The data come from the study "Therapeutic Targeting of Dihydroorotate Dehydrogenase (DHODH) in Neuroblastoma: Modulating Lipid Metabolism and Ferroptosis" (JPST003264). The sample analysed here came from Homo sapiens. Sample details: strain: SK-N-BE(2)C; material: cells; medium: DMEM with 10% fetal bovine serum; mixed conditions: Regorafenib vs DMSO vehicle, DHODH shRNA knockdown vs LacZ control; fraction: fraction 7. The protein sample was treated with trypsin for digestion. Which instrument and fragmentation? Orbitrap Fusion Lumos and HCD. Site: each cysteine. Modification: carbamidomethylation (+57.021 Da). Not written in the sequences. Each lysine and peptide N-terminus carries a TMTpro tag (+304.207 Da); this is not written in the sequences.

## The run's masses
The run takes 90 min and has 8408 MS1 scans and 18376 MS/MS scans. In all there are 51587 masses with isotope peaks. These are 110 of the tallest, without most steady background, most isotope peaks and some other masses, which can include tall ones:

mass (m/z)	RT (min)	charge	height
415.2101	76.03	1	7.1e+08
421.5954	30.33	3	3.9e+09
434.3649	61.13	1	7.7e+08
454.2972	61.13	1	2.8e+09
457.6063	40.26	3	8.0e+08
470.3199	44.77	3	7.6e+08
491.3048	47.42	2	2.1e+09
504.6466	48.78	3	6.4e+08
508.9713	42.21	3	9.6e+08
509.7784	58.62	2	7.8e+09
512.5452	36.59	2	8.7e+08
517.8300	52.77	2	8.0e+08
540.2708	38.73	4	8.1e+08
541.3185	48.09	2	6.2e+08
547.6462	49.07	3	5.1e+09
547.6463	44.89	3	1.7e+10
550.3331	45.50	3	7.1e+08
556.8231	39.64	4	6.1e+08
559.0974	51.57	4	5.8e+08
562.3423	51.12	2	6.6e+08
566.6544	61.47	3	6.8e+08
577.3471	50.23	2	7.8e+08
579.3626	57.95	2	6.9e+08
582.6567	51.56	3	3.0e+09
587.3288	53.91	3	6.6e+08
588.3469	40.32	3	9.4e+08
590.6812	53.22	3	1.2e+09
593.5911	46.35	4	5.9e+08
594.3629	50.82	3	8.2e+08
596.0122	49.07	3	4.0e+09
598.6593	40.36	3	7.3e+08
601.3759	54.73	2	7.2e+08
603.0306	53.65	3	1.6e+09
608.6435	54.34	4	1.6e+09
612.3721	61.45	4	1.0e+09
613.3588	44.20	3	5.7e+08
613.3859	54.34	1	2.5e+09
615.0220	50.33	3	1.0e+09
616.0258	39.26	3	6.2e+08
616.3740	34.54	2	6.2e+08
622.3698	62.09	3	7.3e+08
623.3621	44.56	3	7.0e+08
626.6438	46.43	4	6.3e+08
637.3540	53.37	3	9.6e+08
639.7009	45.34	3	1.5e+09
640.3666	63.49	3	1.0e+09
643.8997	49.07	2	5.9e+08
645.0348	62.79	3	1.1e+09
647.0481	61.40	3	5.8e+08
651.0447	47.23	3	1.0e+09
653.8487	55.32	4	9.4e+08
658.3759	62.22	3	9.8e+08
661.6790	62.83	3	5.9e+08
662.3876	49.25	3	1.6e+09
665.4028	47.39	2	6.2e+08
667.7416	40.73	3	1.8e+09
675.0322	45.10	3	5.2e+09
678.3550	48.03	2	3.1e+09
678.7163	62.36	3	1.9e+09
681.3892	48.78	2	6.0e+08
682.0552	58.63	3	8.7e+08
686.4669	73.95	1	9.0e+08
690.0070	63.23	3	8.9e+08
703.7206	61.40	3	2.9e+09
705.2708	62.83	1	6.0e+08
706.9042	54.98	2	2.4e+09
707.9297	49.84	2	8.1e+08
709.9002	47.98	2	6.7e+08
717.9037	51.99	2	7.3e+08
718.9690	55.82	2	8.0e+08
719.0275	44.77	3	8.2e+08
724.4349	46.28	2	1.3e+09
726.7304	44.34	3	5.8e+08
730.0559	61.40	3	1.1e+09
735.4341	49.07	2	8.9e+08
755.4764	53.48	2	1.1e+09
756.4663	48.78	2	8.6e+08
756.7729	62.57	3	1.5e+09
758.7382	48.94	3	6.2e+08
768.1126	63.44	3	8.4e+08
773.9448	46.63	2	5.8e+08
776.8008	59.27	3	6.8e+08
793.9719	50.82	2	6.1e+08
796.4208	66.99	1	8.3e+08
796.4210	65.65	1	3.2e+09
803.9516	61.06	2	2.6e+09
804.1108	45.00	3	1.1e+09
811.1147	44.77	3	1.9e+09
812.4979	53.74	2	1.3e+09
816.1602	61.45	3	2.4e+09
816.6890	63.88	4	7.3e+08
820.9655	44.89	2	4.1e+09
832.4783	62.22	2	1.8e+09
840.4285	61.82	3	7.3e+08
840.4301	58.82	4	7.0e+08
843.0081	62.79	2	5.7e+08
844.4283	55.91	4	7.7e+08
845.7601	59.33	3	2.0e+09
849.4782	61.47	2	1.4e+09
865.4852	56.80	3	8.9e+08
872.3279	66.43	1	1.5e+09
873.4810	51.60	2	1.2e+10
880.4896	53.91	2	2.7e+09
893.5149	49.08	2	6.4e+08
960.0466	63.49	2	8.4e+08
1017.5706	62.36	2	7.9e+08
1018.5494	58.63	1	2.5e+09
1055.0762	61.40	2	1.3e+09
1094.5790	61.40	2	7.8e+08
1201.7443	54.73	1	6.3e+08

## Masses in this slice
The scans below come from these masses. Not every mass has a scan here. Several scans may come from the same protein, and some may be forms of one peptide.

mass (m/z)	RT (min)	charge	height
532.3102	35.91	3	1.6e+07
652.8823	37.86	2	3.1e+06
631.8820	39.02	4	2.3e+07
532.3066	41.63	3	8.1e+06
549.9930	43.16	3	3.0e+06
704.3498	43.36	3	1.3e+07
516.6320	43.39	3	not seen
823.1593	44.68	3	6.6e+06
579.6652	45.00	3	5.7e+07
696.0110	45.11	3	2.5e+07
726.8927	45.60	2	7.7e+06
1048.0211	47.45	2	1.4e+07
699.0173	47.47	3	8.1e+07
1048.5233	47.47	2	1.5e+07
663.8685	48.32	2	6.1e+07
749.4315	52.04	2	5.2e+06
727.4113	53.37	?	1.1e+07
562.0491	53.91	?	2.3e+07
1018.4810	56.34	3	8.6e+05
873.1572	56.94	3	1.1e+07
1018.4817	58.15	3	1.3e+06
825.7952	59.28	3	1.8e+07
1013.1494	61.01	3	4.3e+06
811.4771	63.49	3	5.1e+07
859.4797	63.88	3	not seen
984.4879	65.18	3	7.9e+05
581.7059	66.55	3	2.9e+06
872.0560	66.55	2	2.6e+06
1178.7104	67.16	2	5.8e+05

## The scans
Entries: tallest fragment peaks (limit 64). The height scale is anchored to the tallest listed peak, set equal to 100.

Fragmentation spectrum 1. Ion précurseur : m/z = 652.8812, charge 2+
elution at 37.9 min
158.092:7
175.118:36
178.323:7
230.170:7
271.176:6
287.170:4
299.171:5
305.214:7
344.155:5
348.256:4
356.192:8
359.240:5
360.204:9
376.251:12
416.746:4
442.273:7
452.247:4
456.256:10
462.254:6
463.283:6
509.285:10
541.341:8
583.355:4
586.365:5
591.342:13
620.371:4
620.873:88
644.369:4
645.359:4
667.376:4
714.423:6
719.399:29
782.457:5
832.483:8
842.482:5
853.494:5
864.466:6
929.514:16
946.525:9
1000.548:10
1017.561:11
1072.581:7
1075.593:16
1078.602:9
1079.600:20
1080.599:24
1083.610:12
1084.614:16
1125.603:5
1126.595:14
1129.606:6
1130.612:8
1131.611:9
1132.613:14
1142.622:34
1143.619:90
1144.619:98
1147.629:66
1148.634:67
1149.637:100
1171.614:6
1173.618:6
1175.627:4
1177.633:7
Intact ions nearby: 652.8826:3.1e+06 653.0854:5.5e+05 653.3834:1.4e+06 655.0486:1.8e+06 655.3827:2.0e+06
Explained peaks:
  175.118 y1 +R
  359.240 y3 +AL
  586.365 y5 +IN
  714.423 y6 +Q
  842.482 y7 +Q
  929.514 y8 +S
  376.251 b1 +A
  463.283 b2 +S
  591.342 b3 +Q
  719.399 b4 +Q
  832.483 b5 +I
  946.525 b6 +N
  1017.561 b7 +A
  158.092 y1-NH3
  271.176 y2-NH3
  456.256 y4-NH3
  348.256 a1
  644.369 p-NH3^2+
  305.214 whole tag
Potential peptides:
1. ASQQINALR (prob. 99%)
Source protein: Kinesin-like protein KIF21A (KIF21A, Q7Z4S6)

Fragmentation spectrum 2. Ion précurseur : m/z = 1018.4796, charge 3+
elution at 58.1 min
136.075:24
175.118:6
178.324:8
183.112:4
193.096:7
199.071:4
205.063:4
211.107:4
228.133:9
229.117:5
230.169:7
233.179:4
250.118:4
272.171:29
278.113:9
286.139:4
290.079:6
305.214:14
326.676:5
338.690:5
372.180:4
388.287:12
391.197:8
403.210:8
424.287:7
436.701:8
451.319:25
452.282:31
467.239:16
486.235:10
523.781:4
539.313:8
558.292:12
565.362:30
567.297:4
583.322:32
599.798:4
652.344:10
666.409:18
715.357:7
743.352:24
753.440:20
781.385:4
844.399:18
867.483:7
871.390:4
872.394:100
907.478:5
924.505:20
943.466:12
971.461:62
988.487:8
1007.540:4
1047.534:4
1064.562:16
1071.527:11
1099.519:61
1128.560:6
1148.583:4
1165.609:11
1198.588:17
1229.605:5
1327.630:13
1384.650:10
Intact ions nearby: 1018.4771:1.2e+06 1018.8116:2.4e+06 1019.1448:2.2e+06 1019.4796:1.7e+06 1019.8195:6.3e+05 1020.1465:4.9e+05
Explained peaks:
  451.319 y1 +K
  565.362 y2 +N
  666.409 y3 +T
  753.440 y4 +S
  867.483 y5 +N
  924.505 y6 +G
  1128.560 y8 +GM[Oxidation]
  1229.605 y9 +T
  452.282 b1 +F
  583.322 b2 +M
  743.352 b3 +C
  872.394 b4 +E
  971.461 b5 +V
  1099.519 b6 +Q
  1198.588 b7 +V
  1327.630 b8 +E
  1384.650 b9 +G
  907.478 y6-NH3
  1007.540 y7-CH4SO
  1064.562 y8-CH4SO
  1165.609 y9-CH4SO
  424.287 a1
  715.357 a3
  844.399 a4
  943.466 a5
  1071.527 a6
  205.063 int(GM[Oxidation])
  211.107 int(EV-H2O)
  228.133 int(VQ)
  229.117 int(EV)
  250.118 int(YN-CO)
  278.113 int(YN)
  286.139 int(VEG)
  290.079 int(CE)
  136.075 imm(Y)
  305.214 whole tag
Potential peptides:
1. FMCEVQVEGYNYTGM[Oxidation]GNSTNK (prob. 99%)
Source protein: ATP-dependent RNA helicase A (DHX9, Q08211)

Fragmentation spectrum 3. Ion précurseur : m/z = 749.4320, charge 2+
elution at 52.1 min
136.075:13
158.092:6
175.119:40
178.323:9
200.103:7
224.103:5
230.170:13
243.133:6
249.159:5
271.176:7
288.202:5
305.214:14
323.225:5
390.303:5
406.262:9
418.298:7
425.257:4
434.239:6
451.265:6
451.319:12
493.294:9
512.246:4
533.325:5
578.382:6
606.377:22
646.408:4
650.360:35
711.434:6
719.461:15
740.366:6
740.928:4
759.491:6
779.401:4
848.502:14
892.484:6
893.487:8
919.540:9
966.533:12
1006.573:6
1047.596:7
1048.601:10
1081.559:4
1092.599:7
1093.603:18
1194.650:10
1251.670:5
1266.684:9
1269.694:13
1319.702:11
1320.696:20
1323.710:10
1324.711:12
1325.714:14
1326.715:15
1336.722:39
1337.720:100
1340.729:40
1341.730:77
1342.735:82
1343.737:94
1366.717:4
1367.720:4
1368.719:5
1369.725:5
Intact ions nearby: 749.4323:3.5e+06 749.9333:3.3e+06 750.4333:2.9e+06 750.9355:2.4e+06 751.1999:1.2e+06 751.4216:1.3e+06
Explained peaks:
  175.119 y1 +R
  288.202 y2 +L
  451.265 y3 +Y
  650.360 y5 +AQ
  779.401 y6 +E
  892.484 y7 +I
  1092.599 y9 +SI
  406.262 b1 +T
  493.294 b2 +S
  606.377 b3 +I
  719.461 b4 +I
  848.502 b5 +E
  919.540 b6 +A
  1047.596 b7 +Q
  158.092 y1-NH3
  271.176 y2-NH3
  434.239 y3-NH3
  578.382 a3
  136.075 imm(Y)
  305.214 whole tag
Potential peptides:
1. TSIIEAQYLR (prob. 99%)
Source protein: Protein RRP5 homolog (PDCD11, Q14690)

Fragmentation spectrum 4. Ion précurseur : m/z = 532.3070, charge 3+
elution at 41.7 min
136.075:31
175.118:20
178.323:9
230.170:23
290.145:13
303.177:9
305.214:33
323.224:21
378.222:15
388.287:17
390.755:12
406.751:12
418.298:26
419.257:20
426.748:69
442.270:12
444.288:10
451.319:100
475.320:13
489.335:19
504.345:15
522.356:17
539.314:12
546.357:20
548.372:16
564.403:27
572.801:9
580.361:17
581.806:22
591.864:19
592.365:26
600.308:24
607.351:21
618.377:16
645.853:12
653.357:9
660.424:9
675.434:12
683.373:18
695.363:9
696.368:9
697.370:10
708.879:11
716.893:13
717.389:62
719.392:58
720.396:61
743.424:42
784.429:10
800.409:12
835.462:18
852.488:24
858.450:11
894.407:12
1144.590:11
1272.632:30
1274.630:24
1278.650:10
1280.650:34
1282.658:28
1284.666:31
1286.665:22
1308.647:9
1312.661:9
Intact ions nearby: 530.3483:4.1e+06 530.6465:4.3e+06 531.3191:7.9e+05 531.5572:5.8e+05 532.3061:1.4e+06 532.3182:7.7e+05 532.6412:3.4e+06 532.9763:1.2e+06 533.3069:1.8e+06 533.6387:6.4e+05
Explained peaks:
  451.319 y1 +K
  580.361 y2 +E
  743.424 y3 +Y
  858.450 y4 +D
  852.488 b4
  426.748 b4^2+
  1144.590 b6 +YE
  572.801 b6^2+
  607.351 b2-NH3
  835.462 b4-NH3
  136.075 imm(Y)
  305.214 whole tag
Potential peptides:
1. RYLDYEK (prob. 95%)
Source protein: Protein RRP5 homolog (PDCD11, Q14690)

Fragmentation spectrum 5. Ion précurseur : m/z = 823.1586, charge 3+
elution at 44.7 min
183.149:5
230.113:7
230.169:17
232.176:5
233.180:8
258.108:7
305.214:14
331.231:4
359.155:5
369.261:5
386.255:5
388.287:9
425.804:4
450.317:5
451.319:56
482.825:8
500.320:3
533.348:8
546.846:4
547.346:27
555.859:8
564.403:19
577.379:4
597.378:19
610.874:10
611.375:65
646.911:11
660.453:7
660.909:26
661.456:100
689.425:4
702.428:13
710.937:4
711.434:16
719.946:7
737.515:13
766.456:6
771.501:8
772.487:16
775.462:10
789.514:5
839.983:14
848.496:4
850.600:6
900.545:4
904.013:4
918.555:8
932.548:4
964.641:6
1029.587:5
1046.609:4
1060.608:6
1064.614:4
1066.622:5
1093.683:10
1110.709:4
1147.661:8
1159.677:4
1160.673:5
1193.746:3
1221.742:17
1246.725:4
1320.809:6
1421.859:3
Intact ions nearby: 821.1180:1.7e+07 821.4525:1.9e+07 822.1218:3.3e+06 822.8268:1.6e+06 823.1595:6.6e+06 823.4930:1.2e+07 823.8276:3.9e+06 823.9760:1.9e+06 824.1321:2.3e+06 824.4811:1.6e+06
Explained peaks:
  451.319 y1 +K
  564.403 y2 +L
  661.456 y3 +P
  331.231 y3^2+
  789.514 y4 +Q
  918.555 y5 +E
  1046.609 y6 +Q
  1147.661 y7 +T
  1246.725 y8 +V
  737.515 b1 +K
  369.261 b1^2+
  850.600 b2 +L
  425.804 b2^2+
  964.641 b3 +N
  482.825 b3^2+
  1093.683 b4 +E
  547.346 b4^2+
  1221.742 b5 +Q
  611.375 b5^2+
  1320.809 b6 +V
  660.909 b6^2+
  1421.859 b7 +T
  711.434 b7^2+
  775.462 b8^2+ +Q
  839.983 b9^2+ +E
  904.013 b10^2+ +Q
  771.501 y4-H2O
  772.487 y4-NH3
  900.545 y5-H2O
  1029.587 y6-NH3
  702.428 b7-H2O^2+
  766.456 b8-H2O^2+
  1193.746 a5
  230.113 int(TQ)
  258.108 int(EQ)
  359.155 int(TQE)
  305.214 whole tag
Potential peptides:
1. KLNEQVTQEQPLK (prob. 99%)
Source protein: Protein RRP5 homolog (PDCD11, Q14690)

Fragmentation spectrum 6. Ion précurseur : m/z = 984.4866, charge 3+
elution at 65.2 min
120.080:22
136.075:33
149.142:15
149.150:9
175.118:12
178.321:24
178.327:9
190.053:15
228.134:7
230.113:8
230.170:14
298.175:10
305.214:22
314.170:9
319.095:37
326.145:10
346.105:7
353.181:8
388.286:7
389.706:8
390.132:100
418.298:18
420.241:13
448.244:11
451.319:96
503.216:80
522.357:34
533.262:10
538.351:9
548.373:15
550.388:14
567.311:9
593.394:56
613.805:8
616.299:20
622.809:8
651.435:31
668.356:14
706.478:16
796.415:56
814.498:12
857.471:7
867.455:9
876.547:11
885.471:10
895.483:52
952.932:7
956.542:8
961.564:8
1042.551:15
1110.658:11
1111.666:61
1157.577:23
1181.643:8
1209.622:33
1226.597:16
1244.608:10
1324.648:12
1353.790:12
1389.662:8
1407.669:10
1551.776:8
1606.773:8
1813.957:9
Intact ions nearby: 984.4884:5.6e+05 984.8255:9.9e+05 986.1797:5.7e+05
Explained peaks:
  451.319 y1 +K
  522.357 y2 +A
  593.394 y3 +A
  706.478 y4 +I
  420.241 b1 +D
  567.311 b2 +F
  668.356 b3 +T
  796.415 b4 +Q
  895.483 b5 +V
  1042.551 b6 +F
  1157.577 b7 +D
  1244.608 b8 +S
  1407.669 b9 +Y
  1606.773 b11 +AQ
  876.547 y6-CH4SO
  1226.597 b8-H2O
  1389.662 b9-H2O
  120.080 imm(F)
  136.075 imm(Y)
  305.214 whole tag
Potential peptides:
1. DFTQVFDSYAQFEESM[Oxidation]IAAK (prob. 99%)
Source protein: Pre-mRNA-splicing factor SYF1 (XAB2, Q9HCS7)

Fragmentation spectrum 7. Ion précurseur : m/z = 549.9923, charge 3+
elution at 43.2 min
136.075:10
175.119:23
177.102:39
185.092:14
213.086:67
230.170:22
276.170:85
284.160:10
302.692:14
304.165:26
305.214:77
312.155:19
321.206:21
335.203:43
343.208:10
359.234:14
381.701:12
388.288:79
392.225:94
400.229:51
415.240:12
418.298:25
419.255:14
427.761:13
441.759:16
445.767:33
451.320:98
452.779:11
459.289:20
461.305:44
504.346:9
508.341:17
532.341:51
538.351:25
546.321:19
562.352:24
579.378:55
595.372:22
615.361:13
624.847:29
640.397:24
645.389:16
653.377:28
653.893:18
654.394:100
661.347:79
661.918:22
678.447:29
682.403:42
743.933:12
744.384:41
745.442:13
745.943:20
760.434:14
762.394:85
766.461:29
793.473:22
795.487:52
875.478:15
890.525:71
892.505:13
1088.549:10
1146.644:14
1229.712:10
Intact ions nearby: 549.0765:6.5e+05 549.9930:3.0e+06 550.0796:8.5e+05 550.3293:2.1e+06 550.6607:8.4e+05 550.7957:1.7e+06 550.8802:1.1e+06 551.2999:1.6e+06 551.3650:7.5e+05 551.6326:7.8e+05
Explained peaks:
  451.320 y1 +K
  538.351 y2 +S
  653.377 y3 +D
  766.461 y4 +L
  1229.712 y8
  615.361 y8^2+
  419.255 b1 +N
  532.341 b2 +L
  335.203 b3^2+ +H
  392.225 b4^2+ +N
  441.759 b5^2+ +V
  504.346 a2
  305.214 whole tag
Potential peptides:
1. NLHNVLDSK (prob. 99%)
Source protein: Centromere protein F (CENPF, P49454)

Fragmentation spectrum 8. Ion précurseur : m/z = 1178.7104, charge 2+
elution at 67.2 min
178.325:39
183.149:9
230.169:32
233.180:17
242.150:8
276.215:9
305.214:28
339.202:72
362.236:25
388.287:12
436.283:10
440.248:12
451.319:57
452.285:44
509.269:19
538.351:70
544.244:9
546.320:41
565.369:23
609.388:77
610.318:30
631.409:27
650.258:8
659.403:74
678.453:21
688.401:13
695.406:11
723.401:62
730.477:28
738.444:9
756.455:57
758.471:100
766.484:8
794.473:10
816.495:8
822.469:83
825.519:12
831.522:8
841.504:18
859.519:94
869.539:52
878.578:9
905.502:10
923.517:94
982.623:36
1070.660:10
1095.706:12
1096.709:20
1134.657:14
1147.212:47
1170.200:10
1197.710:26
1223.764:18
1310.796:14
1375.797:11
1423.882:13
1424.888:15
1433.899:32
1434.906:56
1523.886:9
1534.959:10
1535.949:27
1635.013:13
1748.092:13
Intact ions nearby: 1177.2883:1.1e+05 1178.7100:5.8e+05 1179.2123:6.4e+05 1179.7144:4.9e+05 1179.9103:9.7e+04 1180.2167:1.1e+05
Explained peaks:
  451.319 y1 +K
  538.351 y2 +S
  609.388 y3 +A
  756.455 y4 +F
  869.539 y5 +L
  982.623 y6 +L
  1095.706 y7 +L
  1223.764 y8 +Q
  1433.899 y10 +PL
  1534.959 y11 +T
  362.236 b1 +G
  509.269 b2 +M[Oxidation]
  610.318 b3 +T
  723.401 b4 +L
  822.469 b5 +V
  923.517 b6 +T
  738.444 y4-H2O
  546.320 b3-CH4SO
  659.403 b4-CH4SO
  758.471 b5-CH4SO
  859.519 b6-CH4SO
  905.502 b6-H2O
  1197.710 b9-CH4SO
  1310.796 b10-CH4SO
  1423.882 b11-CH4SO
  695.406 a4
  794.473 a5
  1170.200 p-NH3^2+
  242.150 int(LQ)
  339.202 int(PLQ)
  440.248 int(TPLQ)
  452.285 int(PLQL)
  565.369 int(PLQLL)
  678.453 int(PLQLLL)
  305.214 whole tag
  1424.888 b11-CH4SO isotope
Potential peptides:
1. GM[Oxidation]TLVTPLQLLLFASK (prob. 99%)
Source protein: ATP-dependent RNA helicase A (DHX9, Q08211)

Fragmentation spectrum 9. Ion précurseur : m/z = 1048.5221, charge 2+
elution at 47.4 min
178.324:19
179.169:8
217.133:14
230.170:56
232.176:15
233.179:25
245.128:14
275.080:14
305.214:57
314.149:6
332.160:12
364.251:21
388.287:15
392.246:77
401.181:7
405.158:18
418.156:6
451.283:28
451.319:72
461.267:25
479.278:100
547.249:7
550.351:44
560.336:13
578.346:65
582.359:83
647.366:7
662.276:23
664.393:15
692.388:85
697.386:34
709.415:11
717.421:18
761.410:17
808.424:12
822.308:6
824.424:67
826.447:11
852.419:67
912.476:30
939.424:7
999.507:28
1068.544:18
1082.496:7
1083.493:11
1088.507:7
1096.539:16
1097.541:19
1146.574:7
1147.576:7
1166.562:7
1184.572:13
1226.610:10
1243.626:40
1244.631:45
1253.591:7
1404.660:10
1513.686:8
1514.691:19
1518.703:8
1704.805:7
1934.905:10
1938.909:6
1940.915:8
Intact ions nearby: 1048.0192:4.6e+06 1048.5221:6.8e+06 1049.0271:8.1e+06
Explained peaks:
  451.319 y1 +K
  582.359 y2 +M
  697.386 y3 +D
  912.476 y5 +SQ
  999.507 y6 +S
  1146.574 y7 +F
  1243.626 y8 +P
  392.246 b1 +S
  479.278 b2 +S
  578.346 b3 +V
  692.388 b4 +N
  852.419 b5 +C
  1096.539 b7 +PF
  1513.686 b11
  808.424 y4-NH3
  1226.610 y8-NH3
  461.267 b2-H2O
  560.336 b3-H2O
  364.251 a1
  451.283 a2
  550.351 a3
  664.393 a4
  824.424 a5
  1068.544 a7
  217.133 int(PF-CO)
  245.128 int(PF)
  275.080 int(NC)
  314.149 int(PFS-H2O)
  332.160 int(PFS)
  405.158 int(CPF)
  418.156 int(SSQD)
  547.249 int(PFSSQ)
  662.276 int(PFSSQD)
  305.214 whole tag
  1097.541 b7 isotope
  1147.576 y7 isotope
  1244.631 y8 isotope
  1514.691 b11 isotope
Potential peptides:
1. SSVNCPFSSQDMK via the M+1 peak (prob. 90%)
Source protein: ATP-dependent RNA helicase A (DHX9, Q08211)

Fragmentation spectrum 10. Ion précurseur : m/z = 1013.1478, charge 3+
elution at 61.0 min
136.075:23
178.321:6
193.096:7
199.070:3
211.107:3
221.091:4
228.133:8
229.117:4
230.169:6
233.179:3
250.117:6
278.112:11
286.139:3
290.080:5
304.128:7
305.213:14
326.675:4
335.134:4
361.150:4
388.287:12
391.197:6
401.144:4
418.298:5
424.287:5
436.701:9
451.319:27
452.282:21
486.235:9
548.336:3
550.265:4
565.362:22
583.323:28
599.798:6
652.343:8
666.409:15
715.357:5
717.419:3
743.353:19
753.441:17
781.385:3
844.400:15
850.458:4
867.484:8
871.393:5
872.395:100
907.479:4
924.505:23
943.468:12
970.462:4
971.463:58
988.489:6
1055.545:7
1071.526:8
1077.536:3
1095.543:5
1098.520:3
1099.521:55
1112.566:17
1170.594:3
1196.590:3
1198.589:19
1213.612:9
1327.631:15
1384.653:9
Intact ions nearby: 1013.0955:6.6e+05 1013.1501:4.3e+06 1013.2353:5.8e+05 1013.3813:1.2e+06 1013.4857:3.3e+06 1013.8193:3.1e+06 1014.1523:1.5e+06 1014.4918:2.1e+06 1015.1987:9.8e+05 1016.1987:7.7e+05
Relative to scan 2, this peptide measures about 16.00 Da lighter. Shared peaks include scan 2's b8, b9, y1, y2, y3, y4, y5 and y6. Shifted by that mass: scan 2's y8 to 1112.566, y9 to 1213.612.
Explained peaks:
  451.319 y1 +K
  565.362 y2 +N
  666.409 y3 +T
  753.441 y4 +S
  867.484 y5 +N
  924.505 y6 +G
  1055.545 y7 +M
  1112.566 y8 +G
  1213.612 y9 +T
  452.282 b1 +F
  583.323 b2 +M
  743.353 b3 +C
  872.395 b4 +E
  971.463 b5 +V
  1099.521 b6 +Q
  1198.589 b7 +V
  1327.631 b8 +E
  1384.653 b9 +G
  548.336 y2-NH3
  850.458 y5-NH3
  907.479 y6-NH3
  1095.543 y8-NH3
  1196.590 y9-NH3
  424.287 a1
  715.357 a3
  844.400 a4
  943.468 a5
  1071.526 a6
  1170.594 a7
  193.096 int(GY-CO)
  211.107 int(EV-H2O)
  221.091 int(GY)
  228.133 int(VQ)
  229.117 int(EV)
  250.117 int(YN-CO)
  278.112 int(YN)
  286.139 int(VEG)
  290.080 int(CE)
  335.134 int(GYN)
  136.075 imm(Y)
  305.213 whole tag
Potential peptides:
1. FMCEVQVEGYNYTGMGNSTNK (prob. 99%)
Source protein: ATP-dependent RNA helicase A (DHX9, Q08211)

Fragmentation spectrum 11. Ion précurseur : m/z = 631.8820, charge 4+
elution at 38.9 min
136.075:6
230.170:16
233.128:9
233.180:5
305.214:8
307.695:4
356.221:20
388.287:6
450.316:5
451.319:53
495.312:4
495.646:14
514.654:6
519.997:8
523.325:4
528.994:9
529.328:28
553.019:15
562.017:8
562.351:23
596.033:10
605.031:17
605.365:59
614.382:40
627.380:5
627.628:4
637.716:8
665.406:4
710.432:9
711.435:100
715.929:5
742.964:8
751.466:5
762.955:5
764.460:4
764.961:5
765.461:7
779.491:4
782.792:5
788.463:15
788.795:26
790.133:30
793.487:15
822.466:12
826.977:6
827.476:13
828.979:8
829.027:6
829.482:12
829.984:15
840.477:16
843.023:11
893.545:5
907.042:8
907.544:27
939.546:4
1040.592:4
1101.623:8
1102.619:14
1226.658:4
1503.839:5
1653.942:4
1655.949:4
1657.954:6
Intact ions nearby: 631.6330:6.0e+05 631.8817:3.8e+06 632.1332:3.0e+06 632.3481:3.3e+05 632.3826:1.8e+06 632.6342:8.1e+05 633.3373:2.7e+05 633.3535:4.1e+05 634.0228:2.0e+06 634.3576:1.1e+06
Explained peaks:
  451.319 y1 +K
  614.382 y2 +Y
  307.695 y2^2+
  711.435 y3 +P
  356.221 y3^2+
  840.477 y4 +E
  939.546 y5 +V
  1040.592 y6 +T
  1226.658 y8 +GE
  742.964 b5^2+
  495.646 b5^3+
  793.487 b6^2+ +T
  529.328 b6^3+
  843.023 b7^2+ +V
  562.351 b7^3+
  907.544 b8^2+ +E
  605.365 b8^3+
  637.716 b9^3+ +P
  822.466 y4-H2O
  627.380 p-H2O^4+
  627.628 p-NH3^4+
  136.075 imm(Y)
  305.214 whole tag
Potential peptides:
1. KKEGETVEPYK (prob. 99%)
Source protein: ATP-dependent RNA helicase A (DHX9, Q08211)

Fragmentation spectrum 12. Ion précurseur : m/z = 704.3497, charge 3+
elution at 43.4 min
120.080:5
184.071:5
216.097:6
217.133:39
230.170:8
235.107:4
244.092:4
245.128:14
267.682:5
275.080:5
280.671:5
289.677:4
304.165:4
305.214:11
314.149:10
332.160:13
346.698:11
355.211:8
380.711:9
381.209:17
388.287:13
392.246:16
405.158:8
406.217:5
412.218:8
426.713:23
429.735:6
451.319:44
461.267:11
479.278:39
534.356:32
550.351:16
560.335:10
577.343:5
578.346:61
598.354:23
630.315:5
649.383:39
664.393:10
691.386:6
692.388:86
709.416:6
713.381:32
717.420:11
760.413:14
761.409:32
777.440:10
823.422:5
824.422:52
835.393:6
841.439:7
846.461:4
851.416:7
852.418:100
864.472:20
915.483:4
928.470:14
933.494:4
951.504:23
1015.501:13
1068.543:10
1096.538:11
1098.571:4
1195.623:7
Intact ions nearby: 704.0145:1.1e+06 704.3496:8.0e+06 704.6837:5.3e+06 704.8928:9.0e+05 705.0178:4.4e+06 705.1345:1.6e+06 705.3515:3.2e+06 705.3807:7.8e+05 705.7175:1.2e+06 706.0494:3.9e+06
Explained peaks:
  451.319 y1 +K
  598.354 y2 +M[Oxidation]
  713.381 y3 +D
  841.439 y4 +Q
  928.470 y5 +S
  1015.501 y6 +S
  630.315 y8^2+ +PF
  392.246 b1 +S
  479.278 b2 +S
  578.346 b3 +V
  692.388 b4 +N
  852.418 b5 +C
  1096.538 b7 +PF
  534.356 y2-CH4SO
  649.383 y3-CH4SO
  777.440 y4-CH4SO
  823.422 y4-H2O
  412.218 y4-H2O^2+
  864.472 y5-CH4SO
  951.504 y6-CH4SO
  1098.571 y7-CH4SO
  1195.623 y8-CH4SO
  461.267 b2-H2O
  560.335 b3-H2O
  835.393 b5-NH3
  550.351 a3
  664.393 a4
  824.422 a5
  1068.543 a7
  216.097 int(SQ)
  217.133 int(PF-CO)
  235.107 int(FS)
  244.092 int(QD)
  245.128 int(PF)
  275.080 int(NC)
  314.149 int(PFS-H2O)
  332.160 int(PFS)
  405.158 int(CPF)
  120.080 imm(F)
  305.214 whole tag
Potential peptides:
1. SSVNCPFSSQDM[Oxidation]K (prob. 99%)
Source protein: ATP-dependent RNA helicase A (DHX9, Q08211)

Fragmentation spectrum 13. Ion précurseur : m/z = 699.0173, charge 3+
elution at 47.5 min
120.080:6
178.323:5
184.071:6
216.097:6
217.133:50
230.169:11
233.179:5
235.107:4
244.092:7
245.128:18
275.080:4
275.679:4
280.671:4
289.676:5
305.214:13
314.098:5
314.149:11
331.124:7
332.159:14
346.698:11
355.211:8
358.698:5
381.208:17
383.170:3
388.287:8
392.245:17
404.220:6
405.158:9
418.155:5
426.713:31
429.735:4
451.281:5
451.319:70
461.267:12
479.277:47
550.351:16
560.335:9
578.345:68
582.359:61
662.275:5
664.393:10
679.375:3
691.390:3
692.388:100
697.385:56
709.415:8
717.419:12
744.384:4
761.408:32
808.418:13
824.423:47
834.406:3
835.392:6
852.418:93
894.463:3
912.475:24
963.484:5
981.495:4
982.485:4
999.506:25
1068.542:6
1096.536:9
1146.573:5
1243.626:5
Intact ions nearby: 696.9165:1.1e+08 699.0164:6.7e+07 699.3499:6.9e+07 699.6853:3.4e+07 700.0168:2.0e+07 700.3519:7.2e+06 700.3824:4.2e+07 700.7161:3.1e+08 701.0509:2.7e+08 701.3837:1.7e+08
Against scan 12, the neutral mass is about 16.00 Da lighter. Recurring here: scan 12's b1, b2, b3, b4, b5, b7 and y1. Shifted by that mass: that scan's y2 to 582.359, y3 to 697.385, y5 to 912.475, y6 to 999.506.
Explained peaks:
  451.319 y1 +K
  582.359 y2 +M
  697.385 y3 +D
  912.475 y5 +SQ
  999.506 y6 +S
  1146.573 y7 +F
  1243.626 y8 +P
  392.245 b1 +S
  479.277 b2 +S
  578.345 b3 +V
  692.388 b4 +N
  852.418 b5 +C
  1096.536 b7 +PF
  679.375 y3-H2O
  808.418 y4-NH3
  404.220 y4-H2O^2+
  894.463 y5-H2O
  981.495 y6-H2O
  982.485 y6-NH3
  461.267 b2-H2O
  560.335 b3-H2O
  834.406 b5-H2O
  835.392 b5-NH3
  451.281 a2
  550.351 a3
  664.393 a4
  824.423 a5
  1068.542 a7
  216.097 int(SQ)
  217.133 int(PF-CO)
  235.107 int(FS)
  244.092 int(QD)
  245.128 int(PF)
  275.080 int(NC)
  314.149 int(PFS-H2O)
  331.124 int(SQD)
  332.159 int(PFS)
  405.158 int(CPF)
  418.155 int(SSQD)
  662.275 int(PFSSQD)
  120.080 imm(F)
  305.214 whole tag
Potential peptides:
1. SSVNCPFSSQDMK (prob. 99%)
Source protein: ATP-dependent RNA helicase A (DHX9, Q08211)

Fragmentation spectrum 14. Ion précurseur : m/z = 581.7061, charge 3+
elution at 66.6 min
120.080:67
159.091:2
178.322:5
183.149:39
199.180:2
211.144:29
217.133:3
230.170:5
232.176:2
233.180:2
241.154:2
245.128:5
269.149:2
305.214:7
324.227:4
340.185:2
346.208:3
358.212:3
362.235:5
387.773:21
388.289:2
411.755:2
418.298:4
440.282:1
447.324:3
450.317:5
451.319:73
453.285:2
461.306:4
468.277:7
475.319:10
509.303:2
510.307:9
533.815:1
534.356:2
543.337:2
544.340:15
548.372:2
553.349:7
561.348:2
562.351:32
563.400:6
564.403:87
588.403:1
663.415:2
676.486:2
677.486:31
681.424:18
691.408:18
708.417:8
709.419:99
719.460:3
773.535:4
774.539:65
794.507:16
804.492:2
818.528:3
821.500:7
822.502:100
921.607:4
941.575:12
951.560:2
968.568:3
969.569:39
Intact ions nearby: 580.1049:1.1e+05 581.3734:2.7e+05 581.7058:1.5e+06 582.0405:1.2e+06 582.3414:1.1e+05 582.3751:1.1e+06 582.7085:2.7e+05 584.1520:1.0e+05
Explained peaks:
  451.319 y1 +K
  564.403 y2 +L
  677.486 y3 +L
  774.539 y4 +P
  387.773 y4^2+
  921.607 y5 +F
  461.306 y5^2+
  362.235 b1 +G
  475.319 b2 +L
  562.351 b3 +S
  709.419 b4 +F
  822.502 b5 +L
  969.569 b6 +F
  544.340 b3-H2O
  691.408 b4-H2O
  804.492 b5-H2O
  951.560 b6-H2O
  447.324 a2
  534.356 a3
  681.424 a4
  794.507 a5
  941.575 a6
  183.149 int(PL-CO)
  211.144 int(PL)
  217.133 int(FP-CO)
  245.128 int(FP)
  324.227 int(PLL)
  358.212 int(LFP)
  120.080 imm(F)
  305.214 whole tag
Potential peptides:
1. GLSFLFPLLK (prob. 99%)
Source protein: Eukaryotic translation initiation factor 4 gamma 2 (EIF4G2, P78344)

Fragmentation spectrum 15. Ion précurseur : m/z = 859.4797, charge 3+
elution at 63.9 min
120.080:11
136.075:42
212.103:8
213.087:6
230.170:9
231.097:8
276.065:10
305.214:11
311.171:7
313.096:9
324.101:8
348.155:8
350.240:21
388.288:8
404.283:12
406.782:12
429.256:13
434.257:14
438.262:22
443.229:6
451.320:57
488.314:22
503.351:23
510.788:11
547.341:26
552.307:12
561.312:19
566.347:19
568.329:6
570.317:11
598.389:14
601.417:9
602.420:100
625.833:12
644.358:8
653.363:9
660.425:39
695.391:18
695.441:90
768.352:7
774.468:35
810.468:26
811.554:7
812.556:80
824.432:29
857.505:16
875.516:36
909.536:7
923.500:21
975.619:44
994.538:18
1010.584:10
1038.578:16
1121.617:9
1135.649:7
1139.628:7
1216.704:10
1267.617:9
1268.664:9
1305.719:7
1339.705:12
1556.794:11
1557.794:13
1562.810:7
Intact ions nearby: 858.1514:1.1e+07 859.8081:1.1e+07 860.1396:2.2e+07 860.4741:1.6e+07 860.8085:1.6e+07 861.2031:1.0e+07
Explained peaks:
  451.320 y1 +K
  598.389 y2 +F
  695.441 y3 +P
  810.468 y4 +D
  909.536 y5 +V
  1010.584 y6 +T
  434.257 b1 +E
  547.341 b2 +I
  660.425 b3 +I
  774.468 b4 +N
  875.516 b5 +T
  1038.578 b6 +Y
  1139.628 b7 +T
  1268.664 b8 +E
  1339.705 b9 +A
  561.312 y7-NH3^2+
  857.505 b5-H2O
  1121.617 b7-H2O
  213.087 int(DP)
  231.097 int(TE)
  120.080 imm(F)
  136.075 imm(Y)
  305.214 whole tag
Potential peptides:
1. EIINTYTEAVQTVDPFK (prob. 90%)
Source protein: Pre-mRNA-splicing factor SYF1 (XAB2, Q9HCS7)

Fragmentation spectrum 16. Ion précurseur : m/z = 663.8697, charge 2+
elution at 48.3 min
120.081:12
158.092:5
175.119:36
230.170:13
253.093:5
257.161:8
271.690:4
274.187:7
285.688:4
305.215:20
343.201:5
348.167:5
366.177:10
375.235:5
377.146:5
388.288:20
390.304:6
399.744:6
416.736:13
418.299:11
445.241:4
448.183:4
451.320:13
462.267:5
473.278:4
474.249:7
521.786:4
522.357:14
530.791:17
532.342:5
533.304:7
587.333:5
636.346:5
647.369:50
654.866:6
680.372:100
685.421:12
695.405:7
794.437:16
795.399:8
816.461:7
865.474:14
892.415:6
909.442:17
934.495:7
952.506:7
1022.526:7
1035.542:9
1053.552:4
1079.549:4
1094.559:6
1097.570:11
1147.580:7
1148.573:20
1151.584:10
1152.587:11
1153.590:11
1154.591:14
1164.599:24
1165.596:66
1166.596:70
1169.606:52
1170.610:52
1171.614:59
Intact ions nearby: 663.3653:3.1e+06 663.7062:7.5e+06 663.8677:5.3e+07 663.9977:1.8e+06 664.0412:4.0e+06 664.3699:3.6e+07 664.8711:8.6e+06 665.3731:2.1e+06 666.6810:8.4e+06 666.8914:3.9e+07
Explained peaks:
  175.119 y1 +R
  274.187 y2 +V
  375.235 y3 +T
  462.267 y4 +S
  533.304 y5 +A
  680.372 y6 +F
  795.399 y7 +D
  909.442 y8 +N
  418.299 b1 +L
  532.342 b2 +N
  647.369 b3 +D
  794.437 b4 +F
  865.474 b5 +A
  952.506 b6 +S
  1053.552 b7 +T
  158.092 y1-NH3
  257.161 y2-NH3
  445.241 y4-NH3
  892.415 y8-NH3
  934.495 b6-H2O
  1035.542 b7-H2O
  390.304 a1
  654.866 p-H2O^2+
  377.146 int(NDF)
  448.183 int(NDFA)
  120.081 imm(F)
  305.215 whole tag
Potential peptides:
1. LNDFASTVR (prob. 99%)
Source protein: Cytochrome c oxidase subunit 5A, mitochondrial (COX5A, P20674)

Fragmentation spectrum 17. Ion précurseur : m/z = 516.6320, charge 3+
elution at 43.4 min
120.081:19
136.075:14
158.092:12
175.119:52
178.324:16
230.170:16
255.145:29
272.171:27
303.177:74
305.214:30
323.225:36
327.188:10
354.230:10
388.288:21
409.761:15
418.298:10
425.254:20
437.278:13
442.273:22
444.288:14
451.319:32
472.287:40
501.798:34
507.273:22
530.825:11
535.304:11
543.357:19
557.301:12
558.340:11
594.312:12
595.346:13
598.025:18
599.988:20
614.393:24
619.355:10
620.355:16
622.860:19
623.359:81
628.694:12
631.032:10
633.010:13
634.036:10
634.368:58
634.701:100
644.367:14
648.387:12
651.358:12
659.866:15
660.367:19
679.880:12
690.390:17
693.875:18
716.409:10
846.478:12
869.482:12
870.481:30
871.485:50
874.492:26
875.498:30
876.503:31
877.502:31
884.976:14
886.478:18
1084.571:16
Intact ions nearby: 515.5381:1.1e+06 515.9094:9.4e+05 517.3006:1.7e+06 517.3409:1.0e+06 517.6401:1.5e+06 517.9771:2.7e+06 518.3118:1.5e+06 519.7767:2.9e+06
Explained peaks:
  175.119 y1 +R
  303.177 y2 +Q
  644.367 y5 +LLD
  623.359 b8^2+
  158.092 y1-NH3
  660.367 b3-NH3
  305.214 whole tag
Potential peptides:
1. RDTINLLDQR (prob. 90%)
Source protein: Golgi membrane protein 1 (GOLM1, Q8NBJ4)

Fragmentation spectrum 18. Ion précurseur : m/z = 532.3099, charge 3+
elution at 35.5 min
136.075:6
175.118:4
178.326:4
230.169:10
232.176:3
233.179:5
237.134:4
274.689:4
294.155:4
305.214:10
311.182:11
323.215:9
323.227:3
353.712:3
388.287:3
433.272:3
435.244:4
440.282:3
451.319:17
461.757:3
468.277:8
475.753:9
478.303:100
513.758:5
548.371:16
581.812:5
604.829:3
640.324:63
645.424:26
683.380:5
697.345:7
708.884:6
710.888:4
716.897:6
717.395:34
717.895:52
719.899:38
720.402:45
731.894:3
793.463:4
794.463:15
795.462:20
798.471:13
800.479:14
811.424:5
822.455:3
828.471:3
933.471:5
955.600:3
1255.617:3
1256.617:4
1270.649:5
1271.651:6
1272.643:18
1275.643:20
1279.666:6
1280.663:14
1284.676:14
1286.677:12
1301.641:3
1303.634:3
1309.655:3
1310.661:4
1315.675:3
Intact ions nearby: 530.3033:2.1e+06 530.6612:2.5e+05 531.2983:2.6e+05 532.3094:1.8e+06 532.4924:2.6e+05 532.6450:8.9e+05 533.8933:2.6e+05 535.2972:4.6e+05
Explained peaks:
  451.319 y1 +K
  548.371 y2 +P
  274.689 y2^2+
  645.424 y3 +P
  323.215 y3^2+
  955.600 y6 +GPR
  478.303 y6^2+
  468.277 b1 +Y
  640.324 b3 +GD
  697.345 b4 +G
  475.753 b6^2+ +PR
  933.471 b6-NH3
  440.282 a1
  311.182 int(GPR)
  136.075 imm(Y)
  305.214 whole tag
Potential peptides:
1. YGDGPRPPK (prob. 99%)
Source protein: ATP-dependent RNA helicase A (DHX9, Q08211)

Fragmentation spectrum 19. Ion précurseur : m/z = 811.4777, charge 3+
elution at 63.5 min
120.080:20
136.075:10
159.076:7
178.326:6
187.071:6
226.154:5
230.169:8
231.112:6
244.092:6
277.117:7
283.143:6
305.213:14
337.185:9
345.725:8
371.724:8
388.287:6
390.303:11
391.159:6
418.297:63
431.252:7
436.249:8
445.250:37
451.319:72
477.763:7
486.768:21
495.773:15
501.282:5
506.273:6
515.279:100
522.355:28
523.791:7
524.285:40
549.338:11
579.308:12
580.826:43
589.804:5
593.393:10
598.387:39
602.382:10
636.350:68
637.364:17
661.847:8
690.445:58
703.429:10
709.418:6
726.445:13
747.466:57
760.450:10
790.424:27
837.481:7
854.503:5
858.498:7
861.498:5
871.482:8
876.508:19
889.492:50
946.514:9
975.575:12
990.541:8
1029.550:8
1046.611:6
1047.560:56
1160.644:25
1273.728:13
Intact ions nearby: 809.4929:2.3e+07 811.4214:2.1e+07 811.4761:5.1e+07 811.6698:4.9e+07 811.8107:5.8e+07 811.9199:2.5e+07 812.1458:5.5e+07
Explained peaks:
  451.319 y1 +K
  522.355 y2 +A
  593.393 y3 +A
  690.445 y4 +P
  345.725 y4^2+
  747.466 y5 +G
  876.508 y6 +E
  975.575 y7 +V
  1046.611 y8 +A
  636.350 b3 +TTE
  790.424 b5 +PG
  889.492 b6 +V
  990.541 b7 +T
  1047.560 b8 +G
  1160.644 b9 +L
  1273.728 b10 +L
  858.498 y6-H2O
  871.482 b6-H2O
  1029.550 b8-H2O
  861.498 a6
  159.076 int(TG)
  187.071 int(EG)
  305.213 whole tag
Potential peptides:
1. TTEPGVTGLLLAVEGPAAK (prob. 99%)
Source protein: Protein RRP5 homolog (PDCD11, Q14690)

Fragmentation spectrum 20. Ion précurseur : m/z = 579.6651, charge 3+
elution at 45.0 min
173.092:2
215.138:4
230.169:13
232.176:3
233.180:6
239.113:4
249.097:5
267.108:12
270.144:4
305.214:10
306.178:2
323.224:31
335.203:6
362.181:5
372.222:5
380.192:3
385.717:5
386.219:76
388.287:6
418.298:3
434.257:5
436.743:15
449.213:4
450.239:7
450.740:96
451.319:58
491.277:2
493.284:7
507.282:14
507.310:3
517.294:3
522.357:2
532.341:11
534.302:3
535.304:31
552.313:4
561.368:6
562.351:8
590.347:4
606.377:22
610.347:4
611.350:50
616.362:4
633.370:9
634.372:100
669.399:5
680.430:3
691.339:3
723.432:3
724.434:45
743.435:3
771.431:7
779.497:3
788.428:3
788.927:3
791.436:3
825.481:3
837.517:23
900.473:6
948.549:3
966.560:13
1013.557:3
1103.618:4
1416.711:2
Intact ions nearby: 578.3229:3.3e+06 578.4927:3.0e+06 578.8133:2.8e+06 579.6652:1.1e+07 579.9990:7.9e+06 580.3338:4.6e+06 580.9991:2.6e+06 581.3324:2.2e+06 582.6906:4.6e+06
Explained peaks:
  451.319 y1 +K
  724.434 y3 +CL
  825.481 y4 +T
  534.302 y6^2+ +LE
  418.298 b1 +I
  532.341 b2 +N
  669.399 b3 +H
  335.203 b3^2+
  305.214 whole tag
Potential peptides:
1. INHLETCLK via the M+1 peak (prob. 25%)
2. IN[Deamidated]HLETCLK (prob. 25%)
3. INHLETLCK via the M+1 peak (prob. 10%)
4. LYGDFLSWK (prob. 5%)
Source protein: Centromere protein F (CENPF, P49454), if the peptide is right

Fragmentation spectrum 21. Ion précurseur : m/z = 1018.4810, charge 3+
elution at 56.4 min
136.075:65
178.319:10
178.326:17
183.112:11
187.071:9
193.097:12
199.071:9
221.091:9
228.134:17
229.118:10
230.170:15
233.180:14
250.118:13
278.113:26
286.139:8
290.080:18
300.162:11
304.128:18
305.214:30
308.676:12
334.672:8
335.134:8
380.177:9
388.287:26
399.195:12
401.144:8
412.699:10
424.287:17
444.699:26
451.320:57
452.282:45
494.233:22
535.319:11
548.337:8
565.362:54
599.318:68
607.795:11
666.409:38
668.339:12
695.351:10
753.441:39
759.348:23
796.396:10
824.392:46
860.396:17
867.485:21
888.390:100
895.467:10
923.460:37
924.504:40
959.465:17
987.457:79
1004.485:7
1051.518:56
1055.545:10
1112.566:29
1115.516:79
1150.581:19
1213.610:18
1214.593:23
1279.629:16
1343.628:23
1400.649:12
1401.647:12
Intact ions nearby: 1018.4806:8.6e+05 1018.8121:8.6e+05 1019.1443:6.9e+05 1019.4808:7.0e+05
Same precursor as scan 2, but 2 min earlier. A modification may sit on another residue here, which would move the fragments between the two sites. The peaks in common include that scan's b1, y1, y2, y3, y4, y5 and y6.
Explained peaks:
  451.320 y1 +K
  565.362 y2 +N
  666.409 y3 +T
  753.441 y4 +S
  867.485 y5 +N
  924.504 y6 +G
  1055.545 y7 +M
  1112.566 y8 +G
  1213.610 y9 +T
  452.282 b1 +F
  599.318 b2 +M[Oxidation]
  759.348 b3 +C
  888.390 b4 +E
  987.457 b5 +V
  1115.516 b6 +Q
  1214.593 b7 +V
  1343.628 b8 +E
  1400.649 b9 +G
  548.337 y2-NH3
  535.319 b2-CH4SO
  695.351 b3-CH4SO
  824.392 b4-CH4SO
  923.460 b5-CH4SO
  1051.518 b6-CH4SO
  1150.581 b7-CH4SO
  1279.629 b8-CH4SO
  424.287 a1
  860.396 a4
  959.465 a5
  187.071 int(EG)
  193.097 int(GY-CO)
  221.091 int(GY)
  228.134 int(VQ)
  229.118 int(EV)
  250.118 int(YN-CO)
  278.113 int(YN)
  286.139 int(VEG)
  290.080 int(CE)
  335.134 int(GYN)
  136.075 imm(Y)
  305.214 whole tag
  1401.647 b9 isotope
Potential peptides:
1. FM[Oxidation]CEVQVEGYNYTGMGNSTNK (prob. 99%)
Source protein: ATP-dependent RNA helicase A (DHX9, Q08211)

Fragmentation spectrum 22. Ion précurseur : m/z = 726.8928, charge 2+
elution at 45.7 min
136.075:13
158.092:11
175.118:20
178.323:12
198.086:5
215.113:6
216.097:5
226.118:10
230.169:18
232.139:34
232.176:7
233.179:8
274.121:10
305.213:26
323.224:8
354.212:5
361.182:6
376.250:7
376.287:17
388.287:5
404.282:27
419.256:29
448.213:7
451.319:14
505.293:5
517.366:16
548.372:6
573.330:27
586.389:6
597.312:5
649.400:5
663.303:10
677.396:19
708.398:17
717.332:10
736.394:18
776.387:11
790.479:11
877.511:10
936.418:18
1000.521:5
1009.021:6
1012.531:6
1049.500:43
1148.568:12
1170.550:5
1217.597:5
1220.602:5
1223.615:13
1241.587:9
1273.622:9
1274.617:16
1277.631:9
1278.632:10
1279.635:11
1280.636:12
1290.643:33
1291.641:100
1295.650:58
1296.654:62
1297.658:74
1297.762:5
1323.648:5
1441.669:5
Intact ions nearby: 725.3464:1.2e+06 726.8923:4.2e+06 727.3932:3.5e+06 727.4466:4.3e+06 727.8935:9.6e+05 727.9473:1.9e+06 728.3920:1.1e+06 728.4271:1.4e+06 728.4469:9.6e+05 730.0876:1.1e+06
Explained peaks:
  175.118 y1 +R
  232.139 y2 +G
  361.182 y3 +E
  448.213 y4 +S
  663.303 y6 +SQ
  776.387 y7 +L
  936.418 y8 +C
  1049.500 y9 +L
  404.282 b1 +V
  517.366 b2 +L
  677.396 b3 +C
  790.479 b4 +L
  877.511 b5 +S
  158.092 y1-NH3
  215.113 y2-NH3
  376.287 a1
  649.400 a3
  305.213 whole tag
Potential peptides:
1. VLCLSQSEGR (prob. 99%)
Source protein: Protein RRP5 homolog (PDCD11, Q14690)

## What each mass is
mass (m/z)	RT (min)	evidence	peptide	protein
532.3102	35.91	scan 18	YGDGPRPPK	DHX9
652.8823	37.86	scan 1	ASQQINALR	KIF21A
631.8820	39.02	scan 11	KKEGETVEPYK	DHX9
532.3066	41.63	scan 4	RYLDYEK	PDCD11
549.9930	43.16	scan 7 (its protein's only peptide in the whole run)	NLHNVLDSK	CENPF (rests on one peptide)
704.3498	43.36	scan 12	SSVNCPFSSQDM[Oxidation]K	DHX9
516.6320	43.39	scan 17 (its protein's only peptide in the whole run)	RDTINLLDQR	GOLM1 (rests on one peptide)
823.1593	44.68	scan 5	KLNEQVTQEQPLK	PDCD11
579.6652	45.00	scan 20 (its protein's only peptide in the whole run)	INHLETCLK via the M+1 peak (only a guess)	CENPF, if the peptide is right (rests on one peptide)
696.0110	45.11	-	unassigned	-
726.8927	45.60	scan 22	VLCLSQSEGR	PDCD11
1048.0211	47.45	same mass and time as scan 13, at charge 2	SSVNCPFSSQDMK	DHX9
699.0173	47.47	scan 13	SSVNCPFSSQDMK	DHX9
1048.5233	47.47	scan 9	SSVNCPFSSQDMK via the M+1 peak	DHX9
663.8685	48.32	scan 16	LNDFASTVR	COX5A
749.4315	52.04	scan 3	TSIIEAQYLR	PDCD11
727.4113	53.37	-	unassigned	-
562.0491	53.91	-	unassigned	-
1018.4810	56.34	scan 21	FM[Oxidation]CEVQVEGYNYTGMGNSTNK	DHX9
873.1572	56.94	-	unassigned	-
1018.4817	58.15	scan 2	FMCEVQVEGYNYTGM[Oxidation]GNSTNK	DHX9
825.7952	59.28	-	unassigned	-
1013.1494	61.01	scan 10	FMCEVQVEGYNYTGMGNSTNK	DHX9
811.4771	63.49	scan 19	TTEPGVTGLLLAVEGPAAK	PDCD11
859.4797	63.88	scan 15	EIINTYTEAVQTVDPFK	XAB2
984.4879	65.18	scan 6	DFTQVFDSYAQFEESM[Oxidation]IAAK	XAB2
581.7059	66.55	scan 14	GLSFLFPLLK	EIF4G2
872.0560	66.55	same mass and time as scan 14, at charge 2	GLSFLFPLLK	EIF4G2
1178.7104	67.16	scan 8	GM[Oxidation]TLVTPLQLLLFASK	DHX9

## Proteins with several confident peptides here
- Scans 2, 8, 9, 10, 11, 12, 13, 18 and 21: 5 peptides of ATP-dependent RNA helicase A (DHX9, Q08211). These scans cover residues 34-54, 265-275, 1025-1037, 1058-1073 and 1155-1163 of its 1270 residues.
- Scans 3, 4, 5, 19 and 22: 5 peptides of Protein RRP5 homolog (PDCD11, Q14690). These scans cover residues 122-134, 437-446, 692-701, 982-1000 and 1837-1843 of its 1871 residues.
- Scans 6 and 15: 2 peptides of Pre-mRNA-splicing factor SYF1 (XAB2, Q9HCS7). These scans cover residues 291-310 and 373-389 of its 855 residues.